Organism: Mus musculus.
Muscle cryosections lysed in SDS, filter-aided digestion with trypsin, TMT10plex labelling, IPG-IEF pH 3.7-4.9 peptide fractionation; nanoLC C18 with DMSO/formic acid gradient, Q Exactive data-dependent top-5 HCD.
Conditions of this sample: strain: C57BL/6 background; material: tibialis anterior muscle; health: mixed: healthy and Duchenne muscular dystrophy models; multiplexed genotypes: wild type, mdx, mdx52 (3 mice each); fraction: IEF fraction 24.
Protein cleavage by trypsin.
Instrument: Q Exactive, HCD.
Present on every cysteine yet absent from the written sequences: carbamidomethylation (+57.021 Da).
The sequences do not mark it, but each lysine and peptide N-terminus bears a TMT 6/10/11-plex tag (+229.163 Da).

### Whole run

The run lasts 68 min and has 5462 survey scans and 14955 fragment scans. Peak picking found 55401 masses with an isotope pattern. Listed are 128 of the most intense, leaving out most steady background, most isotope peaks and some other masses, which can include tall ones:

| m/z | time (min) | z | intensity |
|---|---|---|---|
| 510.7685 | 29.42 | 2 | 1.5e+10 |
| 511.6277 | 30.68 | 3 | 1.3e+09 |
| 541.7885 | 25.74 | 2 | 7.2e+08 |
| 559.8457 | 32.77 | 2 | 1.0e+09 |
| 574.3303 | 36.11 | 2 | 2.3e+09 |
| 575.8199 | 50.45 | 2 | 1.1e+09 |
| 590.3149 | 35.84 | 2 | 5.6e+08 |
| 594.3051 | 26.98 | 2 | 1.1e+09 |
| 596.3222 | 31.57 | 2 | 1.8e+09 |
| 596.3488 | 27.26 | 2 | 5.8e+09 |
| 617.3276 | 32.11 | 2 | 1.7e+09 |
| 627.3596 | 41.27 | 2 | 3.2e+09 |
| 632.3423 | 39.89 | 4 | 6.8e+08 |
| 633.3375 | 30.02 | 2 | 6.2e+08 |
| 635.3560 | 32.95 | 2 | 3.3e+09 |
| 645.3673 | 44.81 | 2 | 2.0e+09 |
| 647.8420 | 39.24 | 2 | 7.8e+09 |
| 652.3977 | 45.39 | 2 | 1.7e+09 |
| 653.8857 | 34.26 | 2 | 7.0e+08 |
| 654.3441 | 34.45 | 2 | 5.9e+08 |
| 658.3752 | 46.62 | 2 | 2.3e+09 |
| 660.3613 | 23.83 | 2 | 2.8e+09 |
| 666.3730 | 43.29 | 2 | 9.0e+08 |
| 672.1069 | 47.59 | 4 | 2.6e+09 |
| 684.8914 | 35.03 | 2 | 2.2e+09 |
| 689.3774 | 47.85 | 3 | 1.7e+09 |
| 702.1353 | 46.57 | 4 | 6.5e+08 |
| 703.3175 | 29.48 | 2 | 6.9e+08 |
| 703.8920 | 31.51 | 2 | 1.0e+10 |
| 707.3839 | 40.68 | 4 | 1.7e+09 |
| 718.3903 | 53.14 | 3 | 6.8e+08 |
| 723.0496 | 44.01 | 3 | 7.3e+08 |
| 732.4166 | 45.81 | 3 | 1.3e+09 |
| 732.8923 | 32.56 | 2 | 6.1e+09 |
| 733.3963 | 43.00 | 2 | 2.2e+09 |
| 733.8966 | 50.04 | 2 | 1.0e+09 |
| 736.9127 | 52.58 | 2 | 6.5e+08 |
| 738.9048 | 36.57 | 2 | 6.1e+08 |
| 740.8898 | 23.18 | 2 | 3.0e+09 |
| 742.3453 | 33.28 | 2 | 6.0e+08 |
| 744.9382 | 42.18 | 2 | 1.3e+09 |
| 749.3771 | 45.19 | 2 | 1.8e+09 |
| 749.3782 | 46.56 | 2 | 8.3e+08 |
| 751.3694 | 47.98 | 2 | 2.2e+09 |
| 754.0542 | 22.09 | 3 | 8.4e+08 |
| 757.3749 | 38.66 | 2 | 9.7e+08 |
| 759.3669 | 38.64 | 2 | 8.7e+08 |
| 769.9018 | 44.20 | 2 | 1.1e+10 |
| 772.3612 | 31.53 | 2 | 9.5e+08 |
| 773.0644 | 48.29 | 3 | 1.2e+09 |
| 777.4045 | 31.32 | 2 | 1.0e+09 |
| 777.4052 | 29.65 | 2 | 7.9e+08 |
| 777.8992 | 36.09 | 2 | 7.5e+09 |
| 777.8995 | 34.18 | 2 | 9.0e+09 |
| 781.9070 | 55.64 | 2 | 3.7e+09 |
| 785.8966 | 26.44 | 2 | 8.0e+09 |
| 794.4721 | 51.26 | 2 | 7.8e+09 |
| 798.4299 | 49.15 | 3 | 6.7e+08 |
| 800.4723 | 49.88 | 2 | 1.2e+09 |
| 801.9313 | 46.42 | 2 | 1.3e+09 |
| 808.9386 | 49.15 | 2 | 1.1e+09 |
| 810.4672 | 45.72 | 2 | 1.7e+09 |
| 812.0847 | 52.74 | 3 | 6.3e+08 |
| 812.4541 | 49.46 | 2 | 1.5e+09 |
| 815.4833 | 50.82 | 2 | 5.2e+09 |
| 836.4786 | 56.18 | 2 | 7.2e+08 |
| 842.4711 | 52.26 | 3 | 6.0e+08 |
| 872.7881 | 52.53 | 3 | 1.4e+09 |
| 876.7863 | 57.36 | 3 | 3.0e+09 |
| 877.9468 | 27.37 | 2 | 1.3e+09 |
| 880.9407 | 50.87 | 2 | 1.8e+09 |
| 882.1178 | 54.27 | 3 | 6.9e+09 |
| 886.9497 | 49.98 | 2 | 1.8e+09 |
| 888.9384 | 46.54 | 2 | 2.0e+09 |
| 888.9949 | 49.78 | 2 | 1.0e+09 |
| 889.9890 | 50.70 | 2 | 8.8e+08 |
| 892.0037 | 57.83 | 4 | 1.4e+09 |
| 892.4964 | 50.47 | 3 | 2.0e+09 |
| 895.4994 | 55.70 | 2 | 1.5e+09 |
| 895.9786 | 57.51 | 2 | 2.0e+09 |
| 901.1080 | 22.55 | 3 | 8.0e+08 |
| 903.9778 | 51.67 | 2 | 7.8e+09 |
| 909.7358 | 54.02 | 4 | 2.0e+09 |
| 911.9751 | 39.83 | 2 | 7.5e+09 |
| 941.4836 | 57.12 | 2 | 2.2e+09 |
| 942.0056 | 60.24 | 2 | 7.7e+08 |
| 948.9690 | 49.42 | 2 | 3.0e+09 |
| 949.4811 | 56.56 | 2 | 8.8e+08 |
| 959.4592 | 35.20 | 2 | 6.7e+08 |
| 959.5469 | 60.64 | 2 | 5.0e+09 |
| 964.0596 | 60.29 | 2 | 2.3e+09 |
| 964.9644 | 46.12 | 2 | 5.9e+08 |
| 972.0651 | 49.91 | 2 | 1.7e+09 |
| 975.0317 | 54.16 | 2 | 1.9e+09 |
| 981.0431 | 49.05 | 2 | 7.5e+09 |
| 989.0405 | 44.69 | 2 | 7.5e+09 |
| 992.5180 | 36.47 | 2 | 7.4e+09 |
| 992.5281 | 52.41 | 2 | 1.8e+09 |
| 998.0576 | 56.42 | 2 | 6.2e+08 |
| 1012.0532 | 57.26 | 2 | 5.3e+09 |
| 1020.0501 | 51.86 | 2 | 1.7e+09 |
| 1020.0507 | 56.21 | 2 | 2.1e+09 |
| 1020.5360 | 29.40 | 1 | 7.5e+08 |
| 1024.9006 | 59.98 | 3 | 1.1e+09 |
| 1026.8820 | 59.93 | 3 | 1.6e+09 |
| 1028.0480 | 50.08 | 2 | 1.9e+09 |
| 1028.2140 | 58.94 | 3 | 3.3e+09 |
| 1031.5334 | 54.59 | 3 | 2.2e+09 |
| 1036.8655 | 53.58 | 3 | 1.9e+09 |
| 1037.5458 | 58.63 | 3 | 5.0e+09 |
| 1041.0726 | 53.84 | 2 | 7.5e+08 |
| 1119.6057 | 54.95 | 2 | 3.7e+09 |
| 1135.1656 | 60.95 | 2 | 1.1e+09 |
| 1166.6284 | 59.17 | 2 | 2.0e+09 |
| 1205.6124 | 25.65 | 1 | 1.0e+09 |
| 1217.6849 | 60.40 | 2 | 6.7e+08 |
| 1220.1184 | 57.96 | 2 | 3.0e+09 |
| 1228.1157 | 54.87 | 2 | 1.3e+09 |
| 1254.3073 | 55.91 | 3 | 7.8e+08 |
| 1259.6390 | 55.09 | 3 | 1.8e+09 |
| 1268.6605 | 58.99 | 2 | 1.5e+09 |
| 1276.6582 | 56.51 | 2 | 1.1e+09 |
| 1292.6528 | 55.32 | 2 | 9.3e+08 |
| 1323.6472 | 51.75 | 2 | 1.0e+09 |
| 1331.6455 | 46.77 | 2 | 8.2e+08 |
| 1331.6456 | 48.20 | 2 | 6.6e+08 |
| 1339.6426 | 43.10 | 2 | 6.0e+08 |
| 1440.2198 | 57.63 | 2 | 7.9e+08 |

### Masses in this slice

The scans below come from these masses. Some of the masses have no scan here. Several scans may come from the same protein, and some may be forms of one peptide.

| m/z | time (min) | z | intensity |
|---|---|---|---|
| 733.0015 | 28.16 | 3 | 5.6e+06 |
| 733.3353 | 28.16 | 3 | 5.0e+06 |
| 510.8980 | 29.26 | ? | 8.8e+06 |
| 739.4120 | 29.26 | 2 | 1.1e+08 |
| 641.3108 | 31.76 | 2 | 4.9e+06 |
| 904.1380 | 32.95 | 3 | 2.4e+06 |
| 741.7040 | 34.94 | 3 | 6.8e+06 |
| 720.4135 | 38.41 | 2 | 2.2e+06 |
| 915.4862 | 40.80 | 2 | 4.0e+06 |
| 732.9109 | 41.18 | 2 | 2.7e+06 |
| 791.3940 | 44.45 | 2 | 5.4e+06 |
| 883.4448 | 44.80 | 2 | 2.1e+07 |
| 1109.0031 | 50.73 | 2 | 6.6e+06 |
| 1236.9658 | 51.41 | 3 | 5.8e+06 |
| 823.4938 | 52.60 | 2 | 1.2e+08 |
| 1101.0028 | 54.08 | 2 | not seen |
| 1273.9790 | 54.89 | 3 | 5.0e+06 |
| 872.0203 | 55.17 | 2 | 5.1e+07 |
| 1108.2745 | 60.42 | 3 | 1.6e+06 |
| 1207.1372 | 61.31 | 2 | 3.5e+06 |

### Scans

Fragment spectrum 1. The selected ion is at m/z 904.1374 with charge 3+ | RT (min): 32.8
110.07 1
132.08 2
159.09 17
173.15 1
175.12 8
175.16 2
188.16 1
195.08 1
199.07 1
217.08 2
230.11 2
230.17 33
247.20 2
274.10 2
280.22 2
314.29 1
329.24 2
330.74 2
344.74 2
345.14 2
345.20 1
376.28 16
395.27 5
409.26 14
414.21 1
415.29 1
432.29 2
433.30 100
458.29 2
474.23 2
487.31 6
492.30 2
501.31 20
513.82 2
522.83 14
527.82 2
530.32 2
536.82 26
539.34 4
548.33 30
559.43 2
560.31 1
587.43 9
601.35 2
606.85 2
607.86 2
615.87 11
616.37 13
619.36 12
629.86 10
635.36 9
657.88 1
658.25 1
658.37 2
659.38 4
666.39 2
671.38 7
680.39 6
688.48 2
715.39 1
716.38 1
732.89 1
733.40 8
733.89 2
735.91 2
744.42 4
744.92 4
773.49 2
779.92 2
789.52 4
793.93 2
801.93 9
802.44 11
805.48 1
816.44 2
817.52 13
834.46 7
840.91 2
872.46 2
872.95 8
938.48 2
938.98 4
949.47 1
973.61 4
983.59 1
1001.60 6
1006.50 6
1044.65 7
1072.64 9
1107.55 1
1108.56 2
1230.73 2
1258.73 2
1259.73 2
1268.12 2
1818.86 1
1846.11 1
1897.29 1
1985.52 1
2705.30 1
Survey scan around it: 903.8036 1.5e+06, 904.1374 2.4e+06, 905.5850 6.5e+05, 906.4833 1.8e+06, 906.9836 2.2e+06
Assignment: KTEPSAWTQDTGDTNAN[Deamidated]GK picked at isotope +1 (90%)
Source protein: Protein LYRIC (Mtdh, Q80WJ7)
Peak annotations: 433.30 y2, 230.17 intact tag, 548.33 y3, 536.82 b6²⁺, 501.31 b5²⁺, 159.09 immonium W, 376.28 y1, 409.26 b3²⁺, 817.52 b3, 619.36 y4, 802.44 b10²⁺+i, 629.86 b7²⁺, 801.93 b10²⁺, 587.43 b1, 1072.64 b6, 733.40 y5, 834.46 y6, 671.38 b8-H2O²⁺, 1044.65 a6, 680.39 b8²⁺, 1006.50 y8, 1001.60 b5, 744.92 b9²⁺+i, 744.42 b9²⁺, 938.98 b13²⁺+i, 789.52 a3, 973.61 a5, 344.74 b2²⁺, 230.11 internal-TQ, 688.48 b2, 492.30 b5-H2O²⁺, 345.14 internal-TQD, 1108.56 y9+i, 1259.73 b7+i, 217.08 internal-DT, 938.48 b13²⁺, 274.10 internal-DTG, 601.35 y4-H2O, 816.44 y6-H2O, 527.82 b6-H2O²⁺, 530.32 y3-H2O, 559.43 a1, 1230.73 a7, 1258.73 b7, 872.46 b12-NH3²⁺, 1107.55 y9, 199.07 internal-DT-H2O, 949.47 y7, 983.59 b5-H2O, 415.29 y2-H2O, 716.38 y5-NH3

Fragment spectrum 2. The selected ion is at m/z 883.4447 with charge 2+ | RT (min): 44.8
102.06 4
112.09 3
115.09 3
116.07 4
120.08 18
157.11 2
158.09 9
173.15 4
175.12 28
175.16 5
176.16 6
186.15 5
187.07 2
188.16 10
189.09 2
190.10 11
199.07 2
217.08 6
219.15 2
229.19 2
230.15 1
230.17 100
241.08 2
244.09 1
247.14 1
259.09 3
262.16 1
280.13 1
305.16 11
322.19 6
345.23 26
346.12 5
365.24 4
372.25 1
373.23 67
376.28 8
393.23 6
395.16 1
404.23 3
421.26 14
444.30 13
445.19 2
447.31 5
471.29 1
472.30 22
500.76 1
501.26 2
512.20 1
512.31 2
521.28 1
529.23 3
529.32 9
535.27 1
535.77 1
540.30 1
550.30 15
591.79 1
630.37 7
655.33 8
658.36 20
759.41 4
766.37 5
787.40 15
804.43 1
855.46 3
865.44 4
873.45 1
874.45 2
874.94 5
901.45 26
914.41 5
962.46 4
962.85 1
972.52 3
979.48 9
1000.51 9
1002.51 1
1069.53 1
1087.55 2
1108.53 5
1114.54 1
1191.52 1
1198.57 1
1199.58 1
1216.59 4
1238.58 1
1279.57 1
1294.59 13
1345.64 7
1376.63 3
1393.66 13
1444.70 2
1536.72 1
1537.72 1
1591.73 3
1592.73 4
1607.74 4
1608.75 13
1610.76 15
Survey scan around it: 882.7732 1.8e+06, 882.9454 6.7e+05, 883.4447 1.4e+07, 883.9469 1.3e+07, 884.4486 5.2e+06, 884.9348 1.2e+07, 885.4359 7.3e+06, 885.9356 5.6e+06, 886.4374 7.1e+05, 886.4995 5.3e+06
Assignment: E[Methyl]VGEENVSEEVFR (90%)
Source protein: Histidine rich calcium binding protein (Hrc, G5E8J6)
Peak annotations: 230.17 intact tag, 373.23 b1, 175.12 y1, 345.23 a1, 901.45 b6, 472.30 b2, 658.36 b4, 120.08 immonium F, 550.30 y4, 787.40 b5, 421.26 y3, 1393.66 y12, 1294.59 y11, 444.30 a2, 305.16 y2-NH3, 529.32 b3, 1000.51 b7, 158.09 y1-NH3, 979.48 y8, 1345.64 b10, 630.37 a4, 217.08 internal-SE, 322.19 y2, 1108.53 y9, 346.12 internal-SEE, 766.37 y6, 874.94 parent-NH3²⁺, 1216.59 b9, 102.06 immonium E, 865.44 y7, 759.41 a5, 962.46 y8-NH3, 1376.63 y12-NH3, 404.23 y3-NH3, 259.09 internal-EE, 972.52 a7, 112.09 immonium R-NH3, 199.07 internal-SE-H2O, 189.09 internal-SE-CO, 219.15 internal-VF-CO, 241.08 internal-EE-H2O, 874.45 parent-H2O²⁺, 445.19 internal-VSEE, 157.11 y1-H2O, 1087.55 b8, 187.07 internal-GE, 1444.70 b11, 247.14 internal-VF, 1199.58 b9-H2O+i, 1198.57 b9-H2O, 244.09 internal-EN, 1069.53 b8-H2O, 873.45 a6

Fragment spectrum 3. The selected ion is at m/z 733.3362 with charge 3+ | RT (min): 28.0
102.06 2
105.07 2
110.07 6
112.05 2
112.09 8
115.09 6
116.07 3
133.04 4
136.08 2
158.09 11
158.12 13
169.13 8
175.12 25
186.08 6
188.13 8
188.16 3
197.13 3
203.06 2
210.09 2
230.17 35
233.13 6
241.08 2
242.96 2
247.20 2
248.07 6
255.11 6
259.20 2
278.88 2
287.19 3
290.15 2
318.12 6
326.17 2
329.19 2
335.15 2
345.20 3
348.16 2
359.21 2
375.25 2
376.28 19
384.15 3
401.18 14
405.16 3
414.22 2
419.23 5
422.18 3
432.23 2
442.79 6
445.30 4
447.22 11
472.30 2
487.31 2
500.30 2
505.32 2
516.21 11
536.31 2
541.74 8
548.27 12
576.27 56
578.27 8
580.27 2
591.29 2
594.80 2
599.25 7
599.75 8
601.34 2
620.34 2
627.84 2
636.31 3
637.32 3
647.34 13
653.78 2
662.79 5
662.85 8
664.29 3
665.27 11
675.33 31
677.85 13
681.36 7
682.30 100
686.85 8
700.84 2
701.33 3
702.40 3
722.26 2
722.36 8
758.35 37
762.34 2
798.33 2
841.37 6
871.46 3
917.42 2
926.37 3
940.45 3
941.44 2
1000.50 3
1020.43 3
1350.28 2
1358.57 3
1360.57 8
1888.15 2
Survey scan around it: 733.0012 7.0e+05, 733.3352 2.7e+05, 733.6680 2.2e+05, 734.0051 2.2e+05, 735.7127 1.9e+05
Assignment: GCEVPVEDREDPYSCR picked at isotope +1 (99%)
Source protein: UDP-GalNAc:beta-1,3-N-acetylgalactosaminyltransferase 2 (B3galnt2, Q8BG28)
Peak annotations: 682.30 y5, 576.27 b3, 758.35 b11²⁺, 230.17 intact tag, 675.33 b4, 175.12 y1, 401.18 internal-EDR, 647.34 a4, 548.27 a3, 516.21 internal-DRED, 447.22 b2, 158.09 y1-NH3, 665.27 y5-NH3, 541.74 y8²⁺, 169.13 internal-VP-CO, 599.75 y9²⁺+i, 112.09 immonium R-NH3, 599.25 y9²⁺, 318.12 y2-NH3, 248.07 internal-SC, 419.23 a2, 133.04 immonium C(cam), 1000.50 b7, 422.18 y3, 636.31 b9²⁺, 926.37 y7, 287.19 b1, 664.29 y5-H2O, 871.46 b6, 405.16 y3-NH3, 197.13 internal-VP, 102.06 immonium E, 348.16 internal-PYS, 326.17 internal-EVP, 335.15 y2, 259.20 a1, 136.08 immonium Y, 700.84 b10²⁺

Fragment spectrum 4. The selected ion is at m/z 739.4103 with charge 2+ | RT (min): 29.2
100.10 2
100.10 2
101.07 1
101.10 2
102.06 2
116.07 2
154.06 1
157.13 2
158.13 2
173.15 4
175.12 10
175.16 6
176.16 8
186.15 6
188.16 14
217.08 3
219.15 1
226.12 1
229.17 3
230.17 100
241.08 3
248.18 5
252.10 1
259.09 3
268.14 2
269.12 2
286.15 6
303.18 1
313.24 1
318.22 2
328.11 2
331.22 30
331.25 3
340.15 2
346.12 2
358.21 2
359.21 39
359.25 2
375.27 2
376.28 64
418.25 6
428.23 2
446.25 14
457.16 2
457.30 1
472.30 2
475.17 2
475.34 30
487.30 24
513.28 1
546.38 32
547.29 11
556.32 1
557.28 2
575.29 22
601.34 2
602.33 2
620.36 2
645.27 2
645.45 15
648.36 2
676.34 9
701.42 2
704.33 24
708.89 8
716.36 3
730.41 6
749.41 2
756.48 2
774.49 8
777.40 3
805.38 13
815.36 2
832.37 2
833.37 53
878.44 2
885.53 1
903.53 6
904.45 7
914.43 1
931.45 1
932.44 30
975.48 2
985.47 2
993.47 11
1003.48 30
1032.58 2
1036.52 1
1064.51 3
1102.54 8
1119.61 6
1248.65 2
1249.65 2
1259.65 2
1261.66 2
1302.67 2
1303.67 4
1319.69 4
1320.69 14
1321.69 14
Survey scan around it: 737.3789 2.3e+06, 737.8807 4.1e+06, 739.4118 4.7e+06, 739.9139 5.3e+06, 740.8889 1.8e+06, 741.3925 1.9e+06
Assignment: ESEEEVAVK (99%)
Source protein: Histidine rich calcium binding protein (Hrc, G5E8J6)
Peak annotations: 230.17 intact tag, 376.28 y1, 833.37 b5, 359.21 b1, 546.38 y3, 1003.48 b7, 932.44 b6, 331.22 a1, 475.34 y2, 704.33 b4, 575.29 b3, 645.45 y4, 446.25 b2, 805.38 a5, 547.29 a3, 676.34 a4, 1102.54 b8, 774.49 y5, 904.45 a6, 1119.61 y8, 418.25 a2, 730.41 parent-H2O²⁺, 903.53 y6, 217.08 internal-SE, 259.09 internal-EE, 241.08 internal-EE-H2O, 359.25 y1-NH3, 557.28 b3-H2O, 756.48 y5-H2O, 985.47 b7-H2O, 102.06 immonium E, 346.12 internal-SEE, 975.48 a7, 475.17 internal-SEEE, 815.36 b5-H2O, 1032.58 y7, 328.11 internal-SEE-H2O, 428.23 b2-H2O, 914.43 b6-H2O, 885.53 y6-H2O

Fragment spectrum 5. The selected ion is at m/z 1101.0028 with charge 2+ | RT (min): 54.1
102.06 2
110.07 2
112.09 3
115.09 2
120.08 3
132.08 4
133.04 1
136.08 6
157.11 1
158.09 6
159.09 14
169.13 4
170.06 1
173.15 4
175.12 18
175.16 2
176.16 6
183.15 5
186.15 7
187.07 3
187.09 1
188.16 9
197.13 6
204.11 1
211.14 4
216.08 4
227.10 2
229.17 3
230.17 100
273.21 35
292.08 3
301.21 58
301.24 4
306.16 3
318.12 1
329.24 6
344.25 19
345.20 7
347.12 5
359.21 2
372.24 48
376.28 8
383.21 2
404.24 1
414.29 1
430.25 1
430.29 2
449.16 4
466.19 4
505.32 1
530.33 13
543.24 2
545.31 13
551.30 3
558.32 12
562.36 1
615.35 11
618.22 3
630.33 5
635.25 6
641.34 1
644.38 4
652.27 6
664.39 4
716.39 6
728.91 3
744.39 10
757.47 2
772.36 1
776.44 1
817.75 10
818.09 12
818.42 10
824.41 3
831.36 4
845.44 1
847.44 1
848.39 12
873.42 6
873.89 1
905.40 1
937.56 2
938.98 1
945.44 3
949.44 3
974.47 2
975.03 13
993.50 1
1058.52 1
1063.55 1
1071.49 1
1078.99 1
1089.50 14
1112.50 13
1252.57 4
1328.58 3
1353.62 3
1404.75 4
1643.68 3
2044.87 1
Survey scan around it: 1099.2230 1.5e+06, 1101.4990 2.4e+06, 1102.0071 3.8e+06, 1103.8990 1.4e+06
Assignment: AAWGEETDYTPVWCMR (99%)
Source protein: Uroporphyrinogen decarboxylase (Urod, P70697)
Peak annotations: 230.17 intact tag, 301.21 b1, 372.24 b2, 273.21 a1, 344.25 a2, 175.12 y1, 1089.50 b8, 159.09 immonium W, 1112.50 y8, 530.33 a3, 558.32 b3, 848.39 y6, 615.35 b4, 744.39 b5, 136.08 immonium Y, 652.27 y4, 873.42 b6, 158.09 y1-NH3, 635.25 y4-NH3, 716.39 a5, 197.13 internal-PV, 347.12 internal-WC, 466.19 y3, 169.13 internal-PV-CO, 831.36 y6-NH3, 1252.57 b9, 449.16 y3-NH3, 1643.68 y13, 949.44 y7, 306.16 y2, 292.08 internal-CM, 1328.58 y10, 112.09 immonium R-NH3, 1353.62 b10, 187.07 internal-GE, 383.21 internal-PVW, 543.24 internal-PVWC, 974.47 b7, 102.06 immonium E, 845.44 a6, 133.04 immonium C(cam), 1071.49 b8-H2O, 157.11 y1-H2O

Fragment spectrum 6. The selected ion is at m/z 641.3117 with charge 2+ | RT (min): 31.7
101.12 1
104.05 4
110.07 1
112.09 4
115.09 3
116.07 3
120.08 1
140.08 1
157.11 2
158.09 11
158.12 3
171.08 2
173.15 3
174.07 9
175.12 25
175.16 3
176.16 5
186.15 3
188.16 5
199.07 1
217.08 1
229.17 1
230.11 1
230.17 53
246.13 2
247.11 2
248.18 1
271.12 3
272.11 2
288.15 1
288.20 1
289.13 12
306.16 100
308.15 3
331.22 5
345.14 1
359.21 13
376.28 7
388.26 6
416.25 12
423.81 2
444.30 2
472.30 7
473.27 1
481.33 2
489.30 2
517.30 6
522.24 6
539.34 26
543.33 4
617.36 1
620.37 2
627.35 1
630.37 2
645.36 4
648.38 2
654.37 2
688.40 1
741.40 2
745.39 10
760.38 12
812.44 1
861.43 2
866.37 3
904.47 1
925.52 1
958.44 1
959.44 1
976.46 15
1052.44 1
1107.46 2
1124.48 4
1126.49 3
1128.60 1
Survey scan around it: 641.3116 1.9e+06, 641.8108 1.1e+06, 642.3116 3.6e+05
Assignment: WTQDTDMR (99%)
Source protein: Beta-glucuronidase (Gusb, P12265)
Peak annotations: 306.16 y2, 230.17 intact tag, 175.12 y1, 976.46 b6, 760.38 b4, 416.25 b1, 289.13 y2-NH3, 158.09 y1-NH3, 517.30 b2, 522.24 y4, 388.26 a1, 104.05 immonium M, 112.09 immonium R-NH3, 645.36 b3, 866.37 y7, 861.43 b5, 157.11 y1-H2O, 489.30 a2, 217.08 internal-DT, 288.15 y2-H2O, 627.35 b3-H2O, 959.44 b6-NH3, 230.11 internal-TQ, 958.44 b6-H2O, 617.36 a3, 345.14 internal-TQD, 199.07 internal-DT-H2O

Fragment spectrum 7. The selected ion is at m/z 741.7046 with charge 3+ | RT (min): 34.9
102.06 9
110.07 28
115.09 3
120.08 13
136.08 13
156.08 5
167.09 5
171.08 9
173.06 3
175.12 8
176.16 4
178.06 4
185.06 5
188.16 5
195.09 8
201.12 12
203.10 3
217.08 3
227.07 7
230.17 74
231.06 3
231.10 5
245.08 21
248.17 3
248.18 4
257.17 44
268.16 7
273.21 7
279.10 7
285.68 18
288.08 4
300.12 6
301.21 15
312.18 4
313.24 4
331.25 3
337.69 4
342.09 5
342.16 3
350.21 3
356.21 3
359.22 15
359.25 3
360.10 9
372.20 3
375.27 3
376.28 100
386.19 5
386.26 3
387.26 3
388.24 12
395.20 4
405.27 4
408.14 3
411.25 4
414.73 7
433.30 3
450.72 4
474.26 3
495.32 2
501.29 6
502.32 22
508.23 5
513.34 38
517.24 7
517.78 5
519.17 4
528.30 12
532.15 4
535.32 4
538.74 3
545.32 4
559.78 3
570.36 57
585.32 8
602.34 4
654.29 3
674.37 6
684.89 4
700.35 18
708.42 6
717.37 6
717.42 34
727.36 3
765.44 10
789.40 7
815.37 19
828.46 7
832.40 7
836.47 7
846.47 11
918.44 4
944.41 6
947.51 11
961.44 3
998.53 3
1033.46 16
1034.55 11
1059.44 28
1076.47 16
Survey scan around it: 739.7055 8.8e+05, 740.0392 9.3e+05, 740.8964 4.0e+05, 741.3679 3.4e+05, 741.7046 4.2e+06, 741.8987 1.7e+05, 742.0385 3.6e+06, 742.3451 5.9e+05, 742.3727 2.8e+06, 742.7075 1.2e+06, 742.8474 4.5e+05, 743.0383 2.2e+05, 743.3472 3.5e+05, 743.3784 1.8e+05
Assignment: ASR[Deamidated]GDDEDISTEFGHK (90%)
Source protein: Histidine rich calcium binding protein (Hrc, G5E8J6)
Peak annotations: 376.28 y1, 230.17 intact tag, 570.36 y3, 257.17 y2²⁺, 513.34 y2, 717.42 y4, 110.07 immonium H, 1059.44 b8-NH3, 245.08 internal-DE, 815.37 b6-NH3, 700.35 b5-NH3, 285.68 y3²⁺, 1076.47 b8, 359.22 y4²⁺, 301.21 b1, 120.08 immonium F, 528.30 b3-NH3, 201.12 internal-IS, 388.24 b2, 947.51 y6, 1034.55 y7, 846.47 y5, 360.10 internal-DDE, 102.06 immonium E, 585.32 b4-NH3, 195.09 internal-GH, 414.73 y5-H2O²⁺, 227.07 internal-DE-H2O, 832.40 b6, 828.46 y5-H2O, 273.21 a1, 944.41 b7-NH3, 717.37 b5, 167.09 internal-GH-CO, 231.10 internal-TE, 517.78 y7²⁺, 342.09 internal-DDE-H2O, 288.08 internal-GDD, 918.44 y14²⁺, 545.32 b3, 602.34 b4, 231.06 internal-DD, 203.10 internal-TE-CO, 342.16 internal-FGH, 961.44 b7, 217.08 internal-DE-CO, 359.25 y1-NH3, 173.06 internal-GD, 474.26 y6²⁺, 538.74 b8²⁺, 495.32 y2-H2O

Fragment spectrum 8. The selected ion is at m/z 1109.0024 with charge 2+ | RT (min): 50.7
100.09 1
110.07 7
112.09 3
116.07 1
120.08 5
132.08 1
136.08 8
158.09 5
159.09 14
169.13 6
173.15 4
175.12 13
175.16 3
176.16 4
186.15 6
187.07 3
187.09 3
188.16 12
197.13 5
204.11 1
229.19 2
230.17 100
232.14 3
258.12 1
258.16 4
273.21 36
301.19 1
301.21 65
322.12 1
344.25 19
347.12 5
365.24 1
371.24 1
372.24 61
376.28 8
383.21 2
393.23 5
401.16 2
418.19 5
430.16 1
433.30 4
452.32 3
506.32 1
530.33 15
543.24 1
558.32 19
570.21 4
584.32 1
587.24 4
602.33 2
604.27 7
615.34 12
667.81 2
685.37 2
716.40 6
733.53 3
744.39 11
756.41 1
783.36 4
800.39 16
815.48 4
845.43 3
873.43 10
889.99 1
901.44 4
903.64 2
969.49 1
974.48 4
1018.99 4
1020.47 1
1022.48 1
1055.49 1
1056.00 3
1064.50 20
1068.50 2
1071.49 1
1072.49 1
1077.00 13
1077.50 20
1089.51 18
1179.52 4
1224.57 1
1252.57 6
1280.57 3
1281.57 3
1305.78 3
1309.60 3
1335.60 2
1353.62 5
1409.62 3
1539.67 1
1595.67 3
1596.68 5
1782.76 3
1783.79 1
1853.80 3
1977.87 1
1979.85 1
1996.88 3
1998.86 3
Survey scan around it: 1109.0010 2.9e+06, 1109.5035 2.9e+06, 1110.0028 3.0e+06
Compared with scan 5, the neutral mass is about 16.00 Da heavier. Recurring here: scan 5's b4, b5, b6, b7, b8, b9, b10 and y1.
Assignment: AAWGEETDYTPVWCM[Oxidation]R (98%)
Source protein: Uroporphyrinogen decarboxylase (Urod, P70697)
Peak annotations: 230.17 intact tag, 301.21 b1, 372.24 b2, 273.21 a1, 1077.50 parent-CH4SO²⁺+i, 1064.50 y8-CH4SO, 344.25 a2, 558.32 b3, 1089.51 b8, 800.39 y6-CH4SO, 530.33 a3, 159.09 immonium W, 1077.00 parent-CH4SO²⁺, 175.12 y1, 615.34 b4, 744.39 b5, 873.43 b6, 136.08 immonium Y, 604.27 y4-CH4SO, 1252.57 b9, 716.40 a5, 169.13 internal-PV-CO, 197.13 internal-PV, 1353.62 b10, 158.09 y1-NH3, 1596.68 y13-CH4SO+i, 418.19 y3-CH4SO, 347.12 internal-WC, 258.16 y2-CH4SO, 901.44 y7-CH4SO, 974.48 b7, 1281.57 y10-CH4SO+i, 187.07 internal-GE, 112.09 immonium R-NH3, 1409.62 y11-CH4SO, 1280.57 y10-CH4SO, 1595.67 y13-CH4SO, 845.43 a6, 383.21 internal-PVW, 1335.60 b10-H2O, 258.12 internal-AW, 1224.57 a9, 1072.49 b8-H2O+i, 1071.49 b8-H2O, 543.24 internal-PVWC

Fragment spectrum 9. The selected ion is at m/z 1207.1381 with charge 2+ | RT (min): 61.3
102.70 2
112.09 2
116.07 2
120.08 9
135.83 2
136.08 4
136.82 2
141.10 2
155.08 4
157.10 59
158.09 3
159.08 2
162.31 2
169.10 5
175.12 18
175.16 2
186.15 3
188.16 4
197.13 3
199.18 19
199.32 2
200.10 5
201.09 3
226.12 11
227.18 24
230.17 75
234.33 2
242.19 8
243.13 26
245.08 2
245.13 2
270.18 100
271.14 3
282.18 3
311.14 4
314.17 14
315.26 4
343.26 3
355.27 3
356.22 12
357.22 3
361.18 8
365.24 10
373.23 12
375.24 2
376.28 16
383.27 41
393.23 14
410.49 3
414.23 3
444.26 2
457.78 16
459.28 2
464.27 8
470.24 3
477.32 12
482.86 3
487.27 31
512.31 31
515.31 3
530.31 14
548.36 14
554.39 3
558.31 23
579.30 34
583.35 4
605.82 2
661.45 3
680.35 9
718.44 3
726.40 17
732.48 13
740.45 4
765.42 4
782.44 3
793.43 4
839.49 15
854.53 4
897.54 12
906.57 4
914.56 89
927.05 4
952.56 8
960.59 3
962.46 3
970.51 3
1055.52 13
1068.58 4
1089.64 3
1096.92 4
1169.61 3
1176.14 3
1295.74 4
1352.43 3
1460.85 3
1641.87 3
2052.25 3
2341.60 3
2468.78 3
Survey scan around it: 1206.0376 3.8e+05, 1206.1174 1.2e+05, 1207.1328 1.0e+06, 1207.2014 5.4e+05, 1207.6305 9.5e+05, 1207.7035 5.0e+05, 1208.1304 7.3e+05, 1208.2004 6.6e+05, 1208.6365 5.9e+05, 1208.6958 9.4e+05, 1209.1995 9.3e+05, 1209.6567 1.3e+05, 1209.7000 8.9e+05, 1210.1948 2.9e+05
Assignment: YADTLFDILVAGSM[Oxidation]LAPGGTR (99%)
Source protein: eIF5-mimic protein 1 (Bzw2, Q91VK1)
Peak annotations: 230.17 intact tag, 579.30 b3, 175.12 y1, 393.23 b1, 1055.52 b7, 365.24 a1, 120.08 immonium F, 680.35 b4, 464.27 b2, 1068.58 y12-CH4SO, 793.43 b5, 136.08 immonium Y, 158.09 y1-NH3, 470.24 y5-NH3, 112.09 immonium R-NH3

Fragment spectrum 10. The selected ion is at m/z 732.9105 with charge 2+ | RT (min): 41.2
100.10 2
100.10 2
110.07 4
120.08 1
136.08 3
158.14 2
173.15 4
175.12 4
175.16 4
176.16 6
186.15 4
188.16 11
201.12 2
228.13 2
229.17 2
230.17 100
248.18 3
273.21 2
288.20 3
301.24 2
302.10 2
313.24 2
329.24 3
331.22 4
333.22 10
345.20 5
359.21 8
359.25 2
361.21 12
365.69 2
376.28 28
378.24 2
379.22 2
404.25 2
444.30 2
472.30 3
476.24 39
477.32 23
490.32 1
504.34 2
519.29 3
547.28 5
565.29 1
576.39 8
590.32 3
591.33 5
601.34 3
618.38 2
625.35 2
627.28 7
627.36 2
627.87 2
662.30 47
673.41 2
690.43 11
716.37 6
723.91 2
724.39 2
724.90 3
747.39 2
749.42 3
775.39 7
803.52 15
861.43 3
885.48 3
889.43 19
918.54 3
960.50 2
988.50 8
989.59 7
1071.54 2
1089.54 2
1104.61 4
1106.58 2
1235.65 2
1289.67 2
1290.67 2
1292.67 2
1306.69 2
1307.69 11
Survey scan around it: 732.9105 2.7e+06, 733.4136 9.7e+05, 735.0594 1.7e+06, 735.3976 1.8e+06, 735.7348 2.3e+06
Assignment: MDADINVTK (99%)
Source protein: Formin-binding protein 1 (Fnbp1, Q80TY0)
Peak annotations: 230.17 intact tag, 662.30 b4, 476.24 b2, 376.28 y1, 477.32 y2, 889.43 b6, 803.52 y5, 361.21 b1, 690.43 y4, 333.22 a1, 576.39 y3, 988.50 b7, 775.39 b5, 989.59 y7, 547.28 b3, 1104.61 y8, 918.54 y6, 861.43 a6, 724.90 parent-NH3²⁺+i, 1089.54 b8, 724.39 parent-NH3²⁺, 960.50 a7, 747.39 a5, 673.41 y4-NH3, 1071.54 b8-H2O, 359.25 y1-NH3, 302.10 internal-DAD, 201.12 internal-VT, 723.91 parent-H2O²⁺, 228.13 internal-IN

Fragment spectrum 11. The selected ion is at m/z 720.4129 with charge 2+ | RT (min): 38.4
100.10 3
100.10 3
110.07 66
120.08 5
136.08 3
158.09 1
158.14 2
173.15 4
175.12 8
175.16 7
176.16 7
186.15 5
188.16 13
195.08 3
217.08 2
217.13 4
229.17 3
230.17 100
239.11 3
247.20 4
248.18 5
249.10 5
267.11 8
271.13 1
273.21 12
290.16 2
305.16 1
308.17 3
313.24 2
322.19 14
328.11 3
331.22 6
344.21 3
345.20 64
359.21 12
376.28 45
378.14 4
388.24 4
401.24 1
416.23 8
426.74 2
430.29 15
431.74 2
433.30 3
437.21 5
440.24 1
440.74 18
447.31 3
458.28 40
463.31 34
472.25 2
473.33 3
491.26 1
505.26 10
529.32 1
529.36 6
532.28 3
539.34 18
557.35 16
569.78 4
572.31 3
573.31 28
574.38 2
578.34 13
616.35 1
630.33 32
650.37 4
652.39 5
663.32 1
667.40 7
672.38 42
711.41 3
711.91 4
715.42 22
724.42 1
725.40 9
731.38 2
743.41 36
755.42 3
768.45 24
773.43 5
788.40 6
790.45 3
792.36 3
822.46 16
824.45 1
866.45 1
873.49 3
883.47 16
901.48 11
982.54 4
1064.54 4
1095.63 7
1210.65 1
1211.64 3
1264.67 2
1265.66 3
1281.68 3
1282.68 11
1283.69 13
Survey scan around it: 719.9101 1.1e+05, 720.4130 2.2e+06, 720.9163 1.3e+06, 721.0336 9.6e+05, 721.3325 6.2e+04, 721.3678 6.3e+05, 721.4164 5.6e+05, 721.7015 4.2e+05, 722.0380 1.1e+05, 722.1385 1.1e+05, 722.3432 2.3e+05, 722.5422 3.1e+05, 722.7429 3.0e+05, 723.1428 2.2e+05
Assignment: DLVDTQYK (99%)
Source protein: WD repeat and FYVE domain-containing protein 3 (Wdfy3, Q6VNB8)
Peak annotations: 230.17 intact tag, 345.20 b1, 376.28 y1, 672.38 b4, 458.28 b2, 768.45 y4, 539.34 y2, 557.35 b3, 883.47 y5, 430.29 a2, 901.48 b6, 667.40 y3, 1095.63 y7, 529.36 a3, 773.43 b5, 711.91 parent-NH3²⁺, 1064.54 b7, 650.37 y3-NH3, 982.54 y6, 711.41 parent-H2O²⁺, 136.08 immonium Y, 873.49 a6, 755.42 b5-H2O, 866.45 y5-NH3
Likely also present: NGMMEPDDFR/2 at m/z 720.83, with 175.12 y1, 322.19 y2, 401.24 b2, 437.21 y3, 532.28 b3, 663.32 b4, 792.36 b5

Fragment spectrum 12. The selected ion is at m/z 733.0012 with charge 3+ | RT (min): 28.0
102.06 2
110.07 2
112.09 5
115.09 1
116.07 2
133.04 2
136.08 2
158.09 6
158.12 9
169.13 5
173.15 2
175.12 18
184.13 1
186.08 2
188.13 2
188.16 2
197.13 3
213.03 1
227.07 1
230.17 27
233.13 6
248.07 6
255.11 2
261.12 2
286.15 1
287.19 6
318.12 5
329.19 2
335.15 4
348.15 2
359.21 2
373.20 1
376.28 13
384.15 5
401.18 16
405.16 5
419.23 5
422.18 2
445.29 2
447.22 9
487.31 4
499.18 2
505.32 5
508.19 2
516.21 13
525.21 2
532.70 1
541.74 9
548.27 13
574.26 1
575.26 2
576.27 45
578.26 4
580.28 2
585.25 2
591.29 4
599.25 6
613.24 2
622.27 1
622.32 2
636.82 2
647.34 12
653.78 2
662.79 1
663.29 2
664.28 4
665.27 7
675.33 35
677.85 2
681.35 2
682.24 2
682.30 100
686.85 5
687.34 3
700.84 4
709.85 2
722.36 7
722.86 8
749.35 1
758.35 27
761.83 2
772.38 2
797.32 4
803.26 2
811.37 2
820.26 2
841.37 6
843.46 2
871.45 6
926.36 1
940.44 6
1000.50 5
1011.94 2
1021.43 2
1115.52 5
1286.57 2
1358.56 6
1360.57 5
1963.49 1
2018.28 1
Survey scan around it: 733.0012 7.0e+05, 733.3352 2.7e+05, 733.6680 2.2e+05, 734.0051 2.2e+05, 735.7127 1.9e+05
Assignment: GCEVPVEDREDPYSCR (99%)
Source protein: UDP-GalNAc:beta-1,3-N-acetylgalactosaminyltransferase 2 (B3galnt2, Q8BG28)
Peak annotations: 682.30 y5, 576.27 b3, 675.33 b4, 230.17 intact tag, 758.35 b11²⁺, 175.12 y1, 401.18 internal-EDR, 548.27 a3, 516.21 internal-DRED, 647.34 a4, 541.74 y8²⁺, 447.22 b2, 665.27 y5-NH3, 599.25 y9²⁺, 233.13 internal-PY-CO, 287.19 b1, 248.07 internal-SC, 871.45 b6, 158.09 y1-NH3, 318.12 y2-NH3, 1000.50 b7, 419.23 a2, 169.13 internal-VP-CO, 112.09 immonium R-NH3, 1115.52 b8, 405.16 y3-NH3, 664.28 y5-H2O, 335.15 y2, 700.84 b10²⁺, 797.32 y6, 197.13 internal-VP, 422.18 y3, 843.46 a6, 261.12 internal-PY, 136.08 immonium Y, 348.15 internal-PYS, 811.37 y13²⁺, 772.38 b5, 585.25 y4, 102.06 immonium E, 761.83 y12²⁺, 1011.94 b15²⁺, 133.04 immonium C(cam), 508.19 internal-PYSC, 926.36 y7, 286.15 internal-RE, 749.35 b11-H2O²⁺

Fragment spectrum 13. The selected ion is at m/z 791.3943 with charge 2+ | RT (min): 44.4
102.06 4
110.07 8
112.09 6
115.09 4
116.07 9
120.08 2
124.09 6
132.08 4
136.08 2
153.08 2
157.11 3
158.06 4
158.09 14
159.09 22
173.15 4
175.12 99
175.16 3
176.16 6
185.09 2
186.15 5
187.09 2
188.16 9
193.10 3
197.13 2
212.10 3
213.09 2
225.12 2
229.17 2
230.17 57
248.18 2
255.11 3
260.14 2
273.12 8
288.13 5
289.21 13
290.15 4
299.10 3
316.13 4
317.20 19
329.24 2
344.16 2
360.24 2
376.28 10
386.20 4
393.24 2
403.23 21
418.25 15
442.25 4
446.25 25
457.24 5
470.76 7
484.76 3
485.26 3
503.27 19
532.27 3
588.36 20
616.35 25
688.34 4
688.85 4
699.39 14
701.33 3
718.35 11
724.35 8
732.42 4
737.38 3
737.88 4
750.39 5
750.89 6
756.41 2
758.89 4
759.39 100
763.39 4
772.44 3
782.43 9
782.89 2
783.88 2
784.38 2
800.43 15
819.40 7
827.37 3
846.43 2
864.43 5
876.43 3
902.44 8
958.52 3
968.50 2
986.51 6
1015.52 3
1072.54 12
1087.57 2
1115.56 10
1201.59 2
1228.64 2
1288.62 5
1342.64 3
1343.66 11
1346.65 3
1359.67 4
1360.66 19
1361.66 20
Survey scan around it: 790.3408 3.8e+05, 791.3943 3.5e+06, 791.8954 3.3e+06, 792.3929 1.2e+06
Assignment: SEGLM[Oxidation]TWELDR (99%)
Source protein: GPI-anchor transamidase component PIGS (Pigs, Q6PD26)
Peak annotations: 759.39 parent-CH4SO²⁺, 175.12 y1, 230.17 intact tag, 616.35 b4, 446.25 b2, 159.09 immonium W, 403.23 y3, 588.36 a4, 317.20 b1, 503.27 b3, 800.43 b6-CH4SO, 418.25 a2, 699.39 b5-CH4SO, 158.09 y1-NH3, 289.21 a1, 1072.54 y9-CH4SO, 1343.66 b10-CH4SO, 718.35 y5, 1115.56 b8-CH4SO, 902.44 y7-CH4SO, 273.12 y2-NH3, 819.40 y6, 112.09 immonium R-NH3, 986.51 b7-CH4SO, 864.43 b6, 290.15 y2, 386.20 y3-NH3, 763.39 b5, 102.06 immonium E, 485.26 b3-H2O, 157.11 y1-H2O, 532.27 y4, 701.33 y5-NH3, 1015.52 y8-CH4SO, 1201.59 y10-CH4SO, 846.43 b6-H2O, 1228.64 b9-CH4SO

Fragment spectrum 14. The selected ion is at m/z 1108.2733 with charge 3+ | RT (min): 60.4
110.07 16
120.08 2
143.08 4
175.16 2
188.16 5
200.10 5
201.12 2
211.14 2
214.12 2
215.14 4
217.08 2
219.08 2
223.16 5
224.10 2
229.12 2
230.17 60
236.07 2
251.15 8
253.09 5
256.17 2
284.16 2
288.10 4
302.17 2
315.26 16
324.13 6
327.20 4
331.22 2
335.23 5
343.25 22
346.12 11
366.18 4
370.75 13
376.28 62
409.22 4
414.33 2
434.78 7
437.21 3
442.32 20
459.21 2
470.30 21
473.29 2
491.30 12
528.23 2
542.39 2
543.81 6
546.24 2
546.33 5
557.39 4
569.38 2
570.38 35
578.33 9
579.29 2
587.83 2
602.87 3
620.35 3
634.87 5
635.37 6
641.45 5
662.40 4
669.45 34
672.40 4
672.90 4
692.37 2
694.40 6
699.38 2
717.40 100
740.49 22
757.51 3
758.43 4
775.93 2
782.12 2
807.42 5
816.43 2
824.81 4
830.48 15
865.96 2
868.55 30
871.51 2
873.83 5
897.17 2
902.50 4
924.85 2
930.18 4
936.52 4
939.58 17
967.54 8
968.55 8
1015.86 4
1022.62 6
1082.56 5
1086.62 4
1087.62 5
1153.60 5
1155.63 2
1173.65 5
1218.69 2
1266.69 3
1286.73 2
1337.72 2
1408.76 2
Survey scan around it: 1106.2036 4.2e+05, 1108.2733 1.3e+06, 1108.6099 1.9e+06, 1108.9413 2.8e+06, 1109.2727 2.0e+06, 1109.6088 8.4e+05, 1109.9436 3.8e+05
Assignment: IVQVAQAM[Oxidation]SLTEDVLAAALADHLPEDK (99%)
Source protein: GPI-anchor transamidase component PIGS (Pigs, Q6PD26)
Peak annotations: 717.40 y4, 376.28 y1, 230.17 intact tag, 570.38 b3, 669.45 b4, 868.55 b6, 343.25 b1, 740.49 b5, 442.32 b2, 939.58 b7, 315.26 a1, 110.07 immonium H, 830.48 y5, 491.30 y2, 346.12 internal-TED, 968.55 y6+i, 967.54 y6, 251.15 internal-HL, 324.13 internal-ADH, 1022.62 b8-CH4SO, 223.16 internal-HL-CO, 1087.62 b8+i, 200.10 internal-AQ, 253.09 internal-DH, 1082.56 y7, 1153.60 y8, 641.45 a4, 1173.65 b9, 1086.62 b8, 327.20 internal-VQV, 143.08 internal-AA, 215.14 internal-LT, 366.18 internal-DHL, 620.35 y3, 437.21 internal-LADH, 1266.69 y9, 542.39 a3, 256.17 internal-LAA, 302.17 internal-SLT, 459.21 internal-LTED, 219.08 internal-AM[Oxidation], 1286.73 b10, 473.29 y2-H2O, 1408.76 y11, 414.33 a2, 1155.63 b9-H2O, 214.12 internal-AAA, 211.14 internal-LP, 201.12 internal-SL, 284.16 internal-SLT-H2O, 699.38 y4-H2O, 1337.72 y10

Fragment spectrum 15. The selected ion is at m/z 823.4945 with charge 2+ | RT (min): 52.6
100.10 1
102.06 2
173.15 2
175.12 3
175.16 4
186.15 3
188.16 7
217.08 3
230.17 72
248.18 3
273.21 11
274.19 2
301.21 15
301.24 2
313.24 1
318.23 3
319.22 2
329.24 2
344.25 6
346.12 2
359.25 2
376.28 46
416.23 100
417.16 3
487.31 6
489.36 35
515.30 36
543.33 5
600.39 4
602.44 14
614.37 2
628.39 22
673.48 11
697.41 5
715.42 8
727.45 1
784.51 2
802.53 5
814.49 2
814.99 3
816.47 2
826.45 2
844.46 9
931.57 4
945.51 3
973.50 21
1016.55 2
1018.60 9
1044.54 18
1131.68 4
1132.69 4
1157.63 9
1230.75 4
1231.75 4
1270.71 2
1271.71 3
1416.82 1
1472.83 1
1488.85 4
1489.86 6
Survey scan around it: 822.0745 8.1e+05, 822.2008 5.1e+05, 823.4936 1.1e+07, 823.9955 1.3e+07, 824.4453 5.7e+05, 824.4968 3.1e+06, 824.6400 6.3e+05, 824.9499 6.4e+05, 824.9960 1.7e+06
Assignment: ADVLSEEAILK (99%)
Source protein: eIF5-mimic protein 1 (Bzw2, Q91VK1)
Peak annotations: 416.23 b2, 230.17 intact tag, 376.28 y1, 515.30 b3, 489.36 y2, 628.39 b4, 973.50 b7, 1044.54 b8, 301.21 b1, 602.44 y3, 673.48 y4, 273.21 a1, 844.46 b6, 1157.63 b9, 1018.60 y7, 715.42 b5, 487.31 a3, 802.53 y5, 697.41 b5-H2O, 1132.69 y8+i, 1231.75 y9+i, 931.57 y6, 1131.68 y8, 600.39 a4, 1230.75 y9, 417.16 internal-SEEA, 945.51 a7, 1271.71 b10+i, 814.99 parent-NH3²⁺, 217.08 internal-SE, 826.45 b6-H2O, 816.47 a6, 1270.71 b10, 814.49 parent-H2O²⁺, 359.25 y1-NH3, 1016.55 a8, 102.06 immonium E, 784.51 y5-H2O, 346.12 internal-SEE

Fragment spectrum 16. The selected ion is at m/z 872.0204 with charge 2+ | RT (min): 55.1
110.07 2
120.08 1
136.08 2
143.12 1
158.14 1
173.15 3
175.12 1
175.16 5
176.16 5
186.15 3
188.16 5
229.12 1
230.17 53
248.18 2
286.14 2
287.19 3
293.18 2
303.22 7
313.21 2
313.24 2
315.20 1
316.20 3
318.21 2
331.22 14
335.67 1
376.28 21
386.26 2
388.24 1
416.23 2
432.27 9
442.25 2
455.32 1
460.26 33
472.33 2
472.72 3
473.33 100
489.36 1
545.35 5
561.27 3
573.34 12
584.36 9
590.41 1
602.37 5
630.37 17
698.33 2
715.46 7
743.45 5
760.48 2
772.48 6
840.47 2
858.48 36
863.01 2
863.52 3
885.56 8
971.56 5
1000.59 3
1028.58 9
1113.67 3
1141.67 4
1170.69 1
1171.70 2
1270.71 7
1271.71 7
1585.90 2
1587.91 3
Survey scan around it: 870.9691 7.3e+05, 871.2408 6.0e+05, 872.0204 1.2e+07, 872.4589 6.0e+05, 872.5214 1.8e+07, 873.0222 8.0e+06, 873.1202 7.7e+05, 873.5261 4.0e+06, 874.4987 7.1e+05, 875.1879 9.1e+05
Assignment: TELGLDLGLEPK (99%)
Source protein: Protein LYRIC (Mtdh, Q80WJ7)
Peak annotations: 473.33 y2, 230.17 intact tag, 858.48 b6, 460.26 b2, 376.28 y1, 630.37 b4, 331.22 b1, 573.34 b3, 1028.58 b8, 584.36 y3-H2O, 432.27 a2, 885.56 y6, 1271.71 b10+i, 303.22 a1, 1270.71 b10, 715.46 y4, 772.48 y5, 743.45 b5, 602.37 y3, 971.56 b7, 545.35 a3, 1141.67 b9, 1113.67 y8, 863.52 parent-H2O²⁺+i, 1000.59 y7, 1171.70 y9+i, 840.47 b6-H2O, 442.25 b2-H2O, 863.01 parent-H2O²⁺, 286.14 internal-GLD, 455.32 y2-H2O, 1170.69 y9, 229.12 internal-LD

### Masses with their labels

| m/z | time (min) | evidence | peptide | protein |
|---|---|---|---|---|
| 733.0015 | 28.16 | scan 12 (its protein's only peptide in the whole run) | GCEVPVEDREDPYSCR | B3galnt2 (rests on one peptide) |
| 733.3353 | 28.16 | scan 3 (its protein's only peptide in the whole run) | GCEVPVEDREDPYSCR picked at isotope +1 | B3galnt2 (rests on one peptide) |
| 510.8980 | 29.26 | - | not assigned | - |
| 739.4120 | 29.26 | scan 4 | ESEEEVAVK | Hrc |
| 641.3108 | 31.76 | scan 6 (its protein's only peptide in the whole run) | WTQDTDMR | Gusb (rests on one peptide) |
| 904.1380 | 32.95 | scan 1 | KTEPSAWTQDTGDTNAN[Deamidated]GK picked at isotope +1 | Mtdh |
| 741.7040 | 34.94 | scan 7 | ASR[Deamidated]GDDEDISTEFGHK | Hrc |
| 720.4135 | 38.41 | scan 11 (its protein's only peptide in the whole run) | DLVDTQYK | Wdfy3 (rests on one peptide) |
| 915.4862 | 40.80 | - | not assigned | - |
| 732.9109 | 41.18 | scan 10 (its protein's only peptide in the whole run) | MDADINVTK | Fnbp1 (rests on one peptide) |
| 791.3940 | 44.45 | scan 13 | SEGLM[Oxidation]TWELDR | Pigs |
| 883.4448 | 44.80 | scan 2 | E[Methyl]VGEENVSEEVFR | Hrc |
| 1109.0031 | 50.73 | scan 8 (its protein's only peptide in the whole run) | AAWGEETDYTPVWCM[Oxidation]R | Urod (rests on one peptide) |
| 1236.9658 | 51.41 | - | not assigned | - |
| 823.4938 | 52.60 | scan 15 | ADVLSEEAILK | Bzw2 |
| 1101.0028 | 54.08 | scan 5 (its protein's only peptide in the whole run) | AAWGEETDYTPVWCMR | Urod (rests on one peptide) |
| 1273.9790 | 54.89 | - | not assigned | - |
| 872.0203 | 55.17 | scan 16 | TELGLDLGLEPK | Mtdh |
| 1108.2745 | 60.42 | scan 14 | IVQVAQAM[Oxidation]SLTEDVLAAALADHLPEDK | Pigs |
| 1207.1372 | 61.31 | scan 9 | YADTLFDILVAGSM[Oxidation]LAPGGTR | Bzw2 |

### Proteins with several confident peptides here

- Scans 1 and 16: 2 peptides of Protein LYRIC (Mtdh, Q80WJ7). These scans cover residues 34-45 and 313-331 of its 579 residues.
- Scans 2, 4 and 7: 3 peptides of Histidine rich calcium binding protein (Hrc, G5E8J6). These scans cover residues 97-109, 420-428 and 465-480 of its 738 residues.
- Scans 9 and 15: 2 peptides of eIF5-mimic protein 1 (Bzw2, Q91VK1). These scans cover residues 64-84 and 370-380 of its 419 residues.
- Scans 13 and 14: 2 peptides of GPI-anchor transamidase component PIGS (Pigs, Q6PD26). These scans cover residues 186-212 and 415-425 of its 555 residues.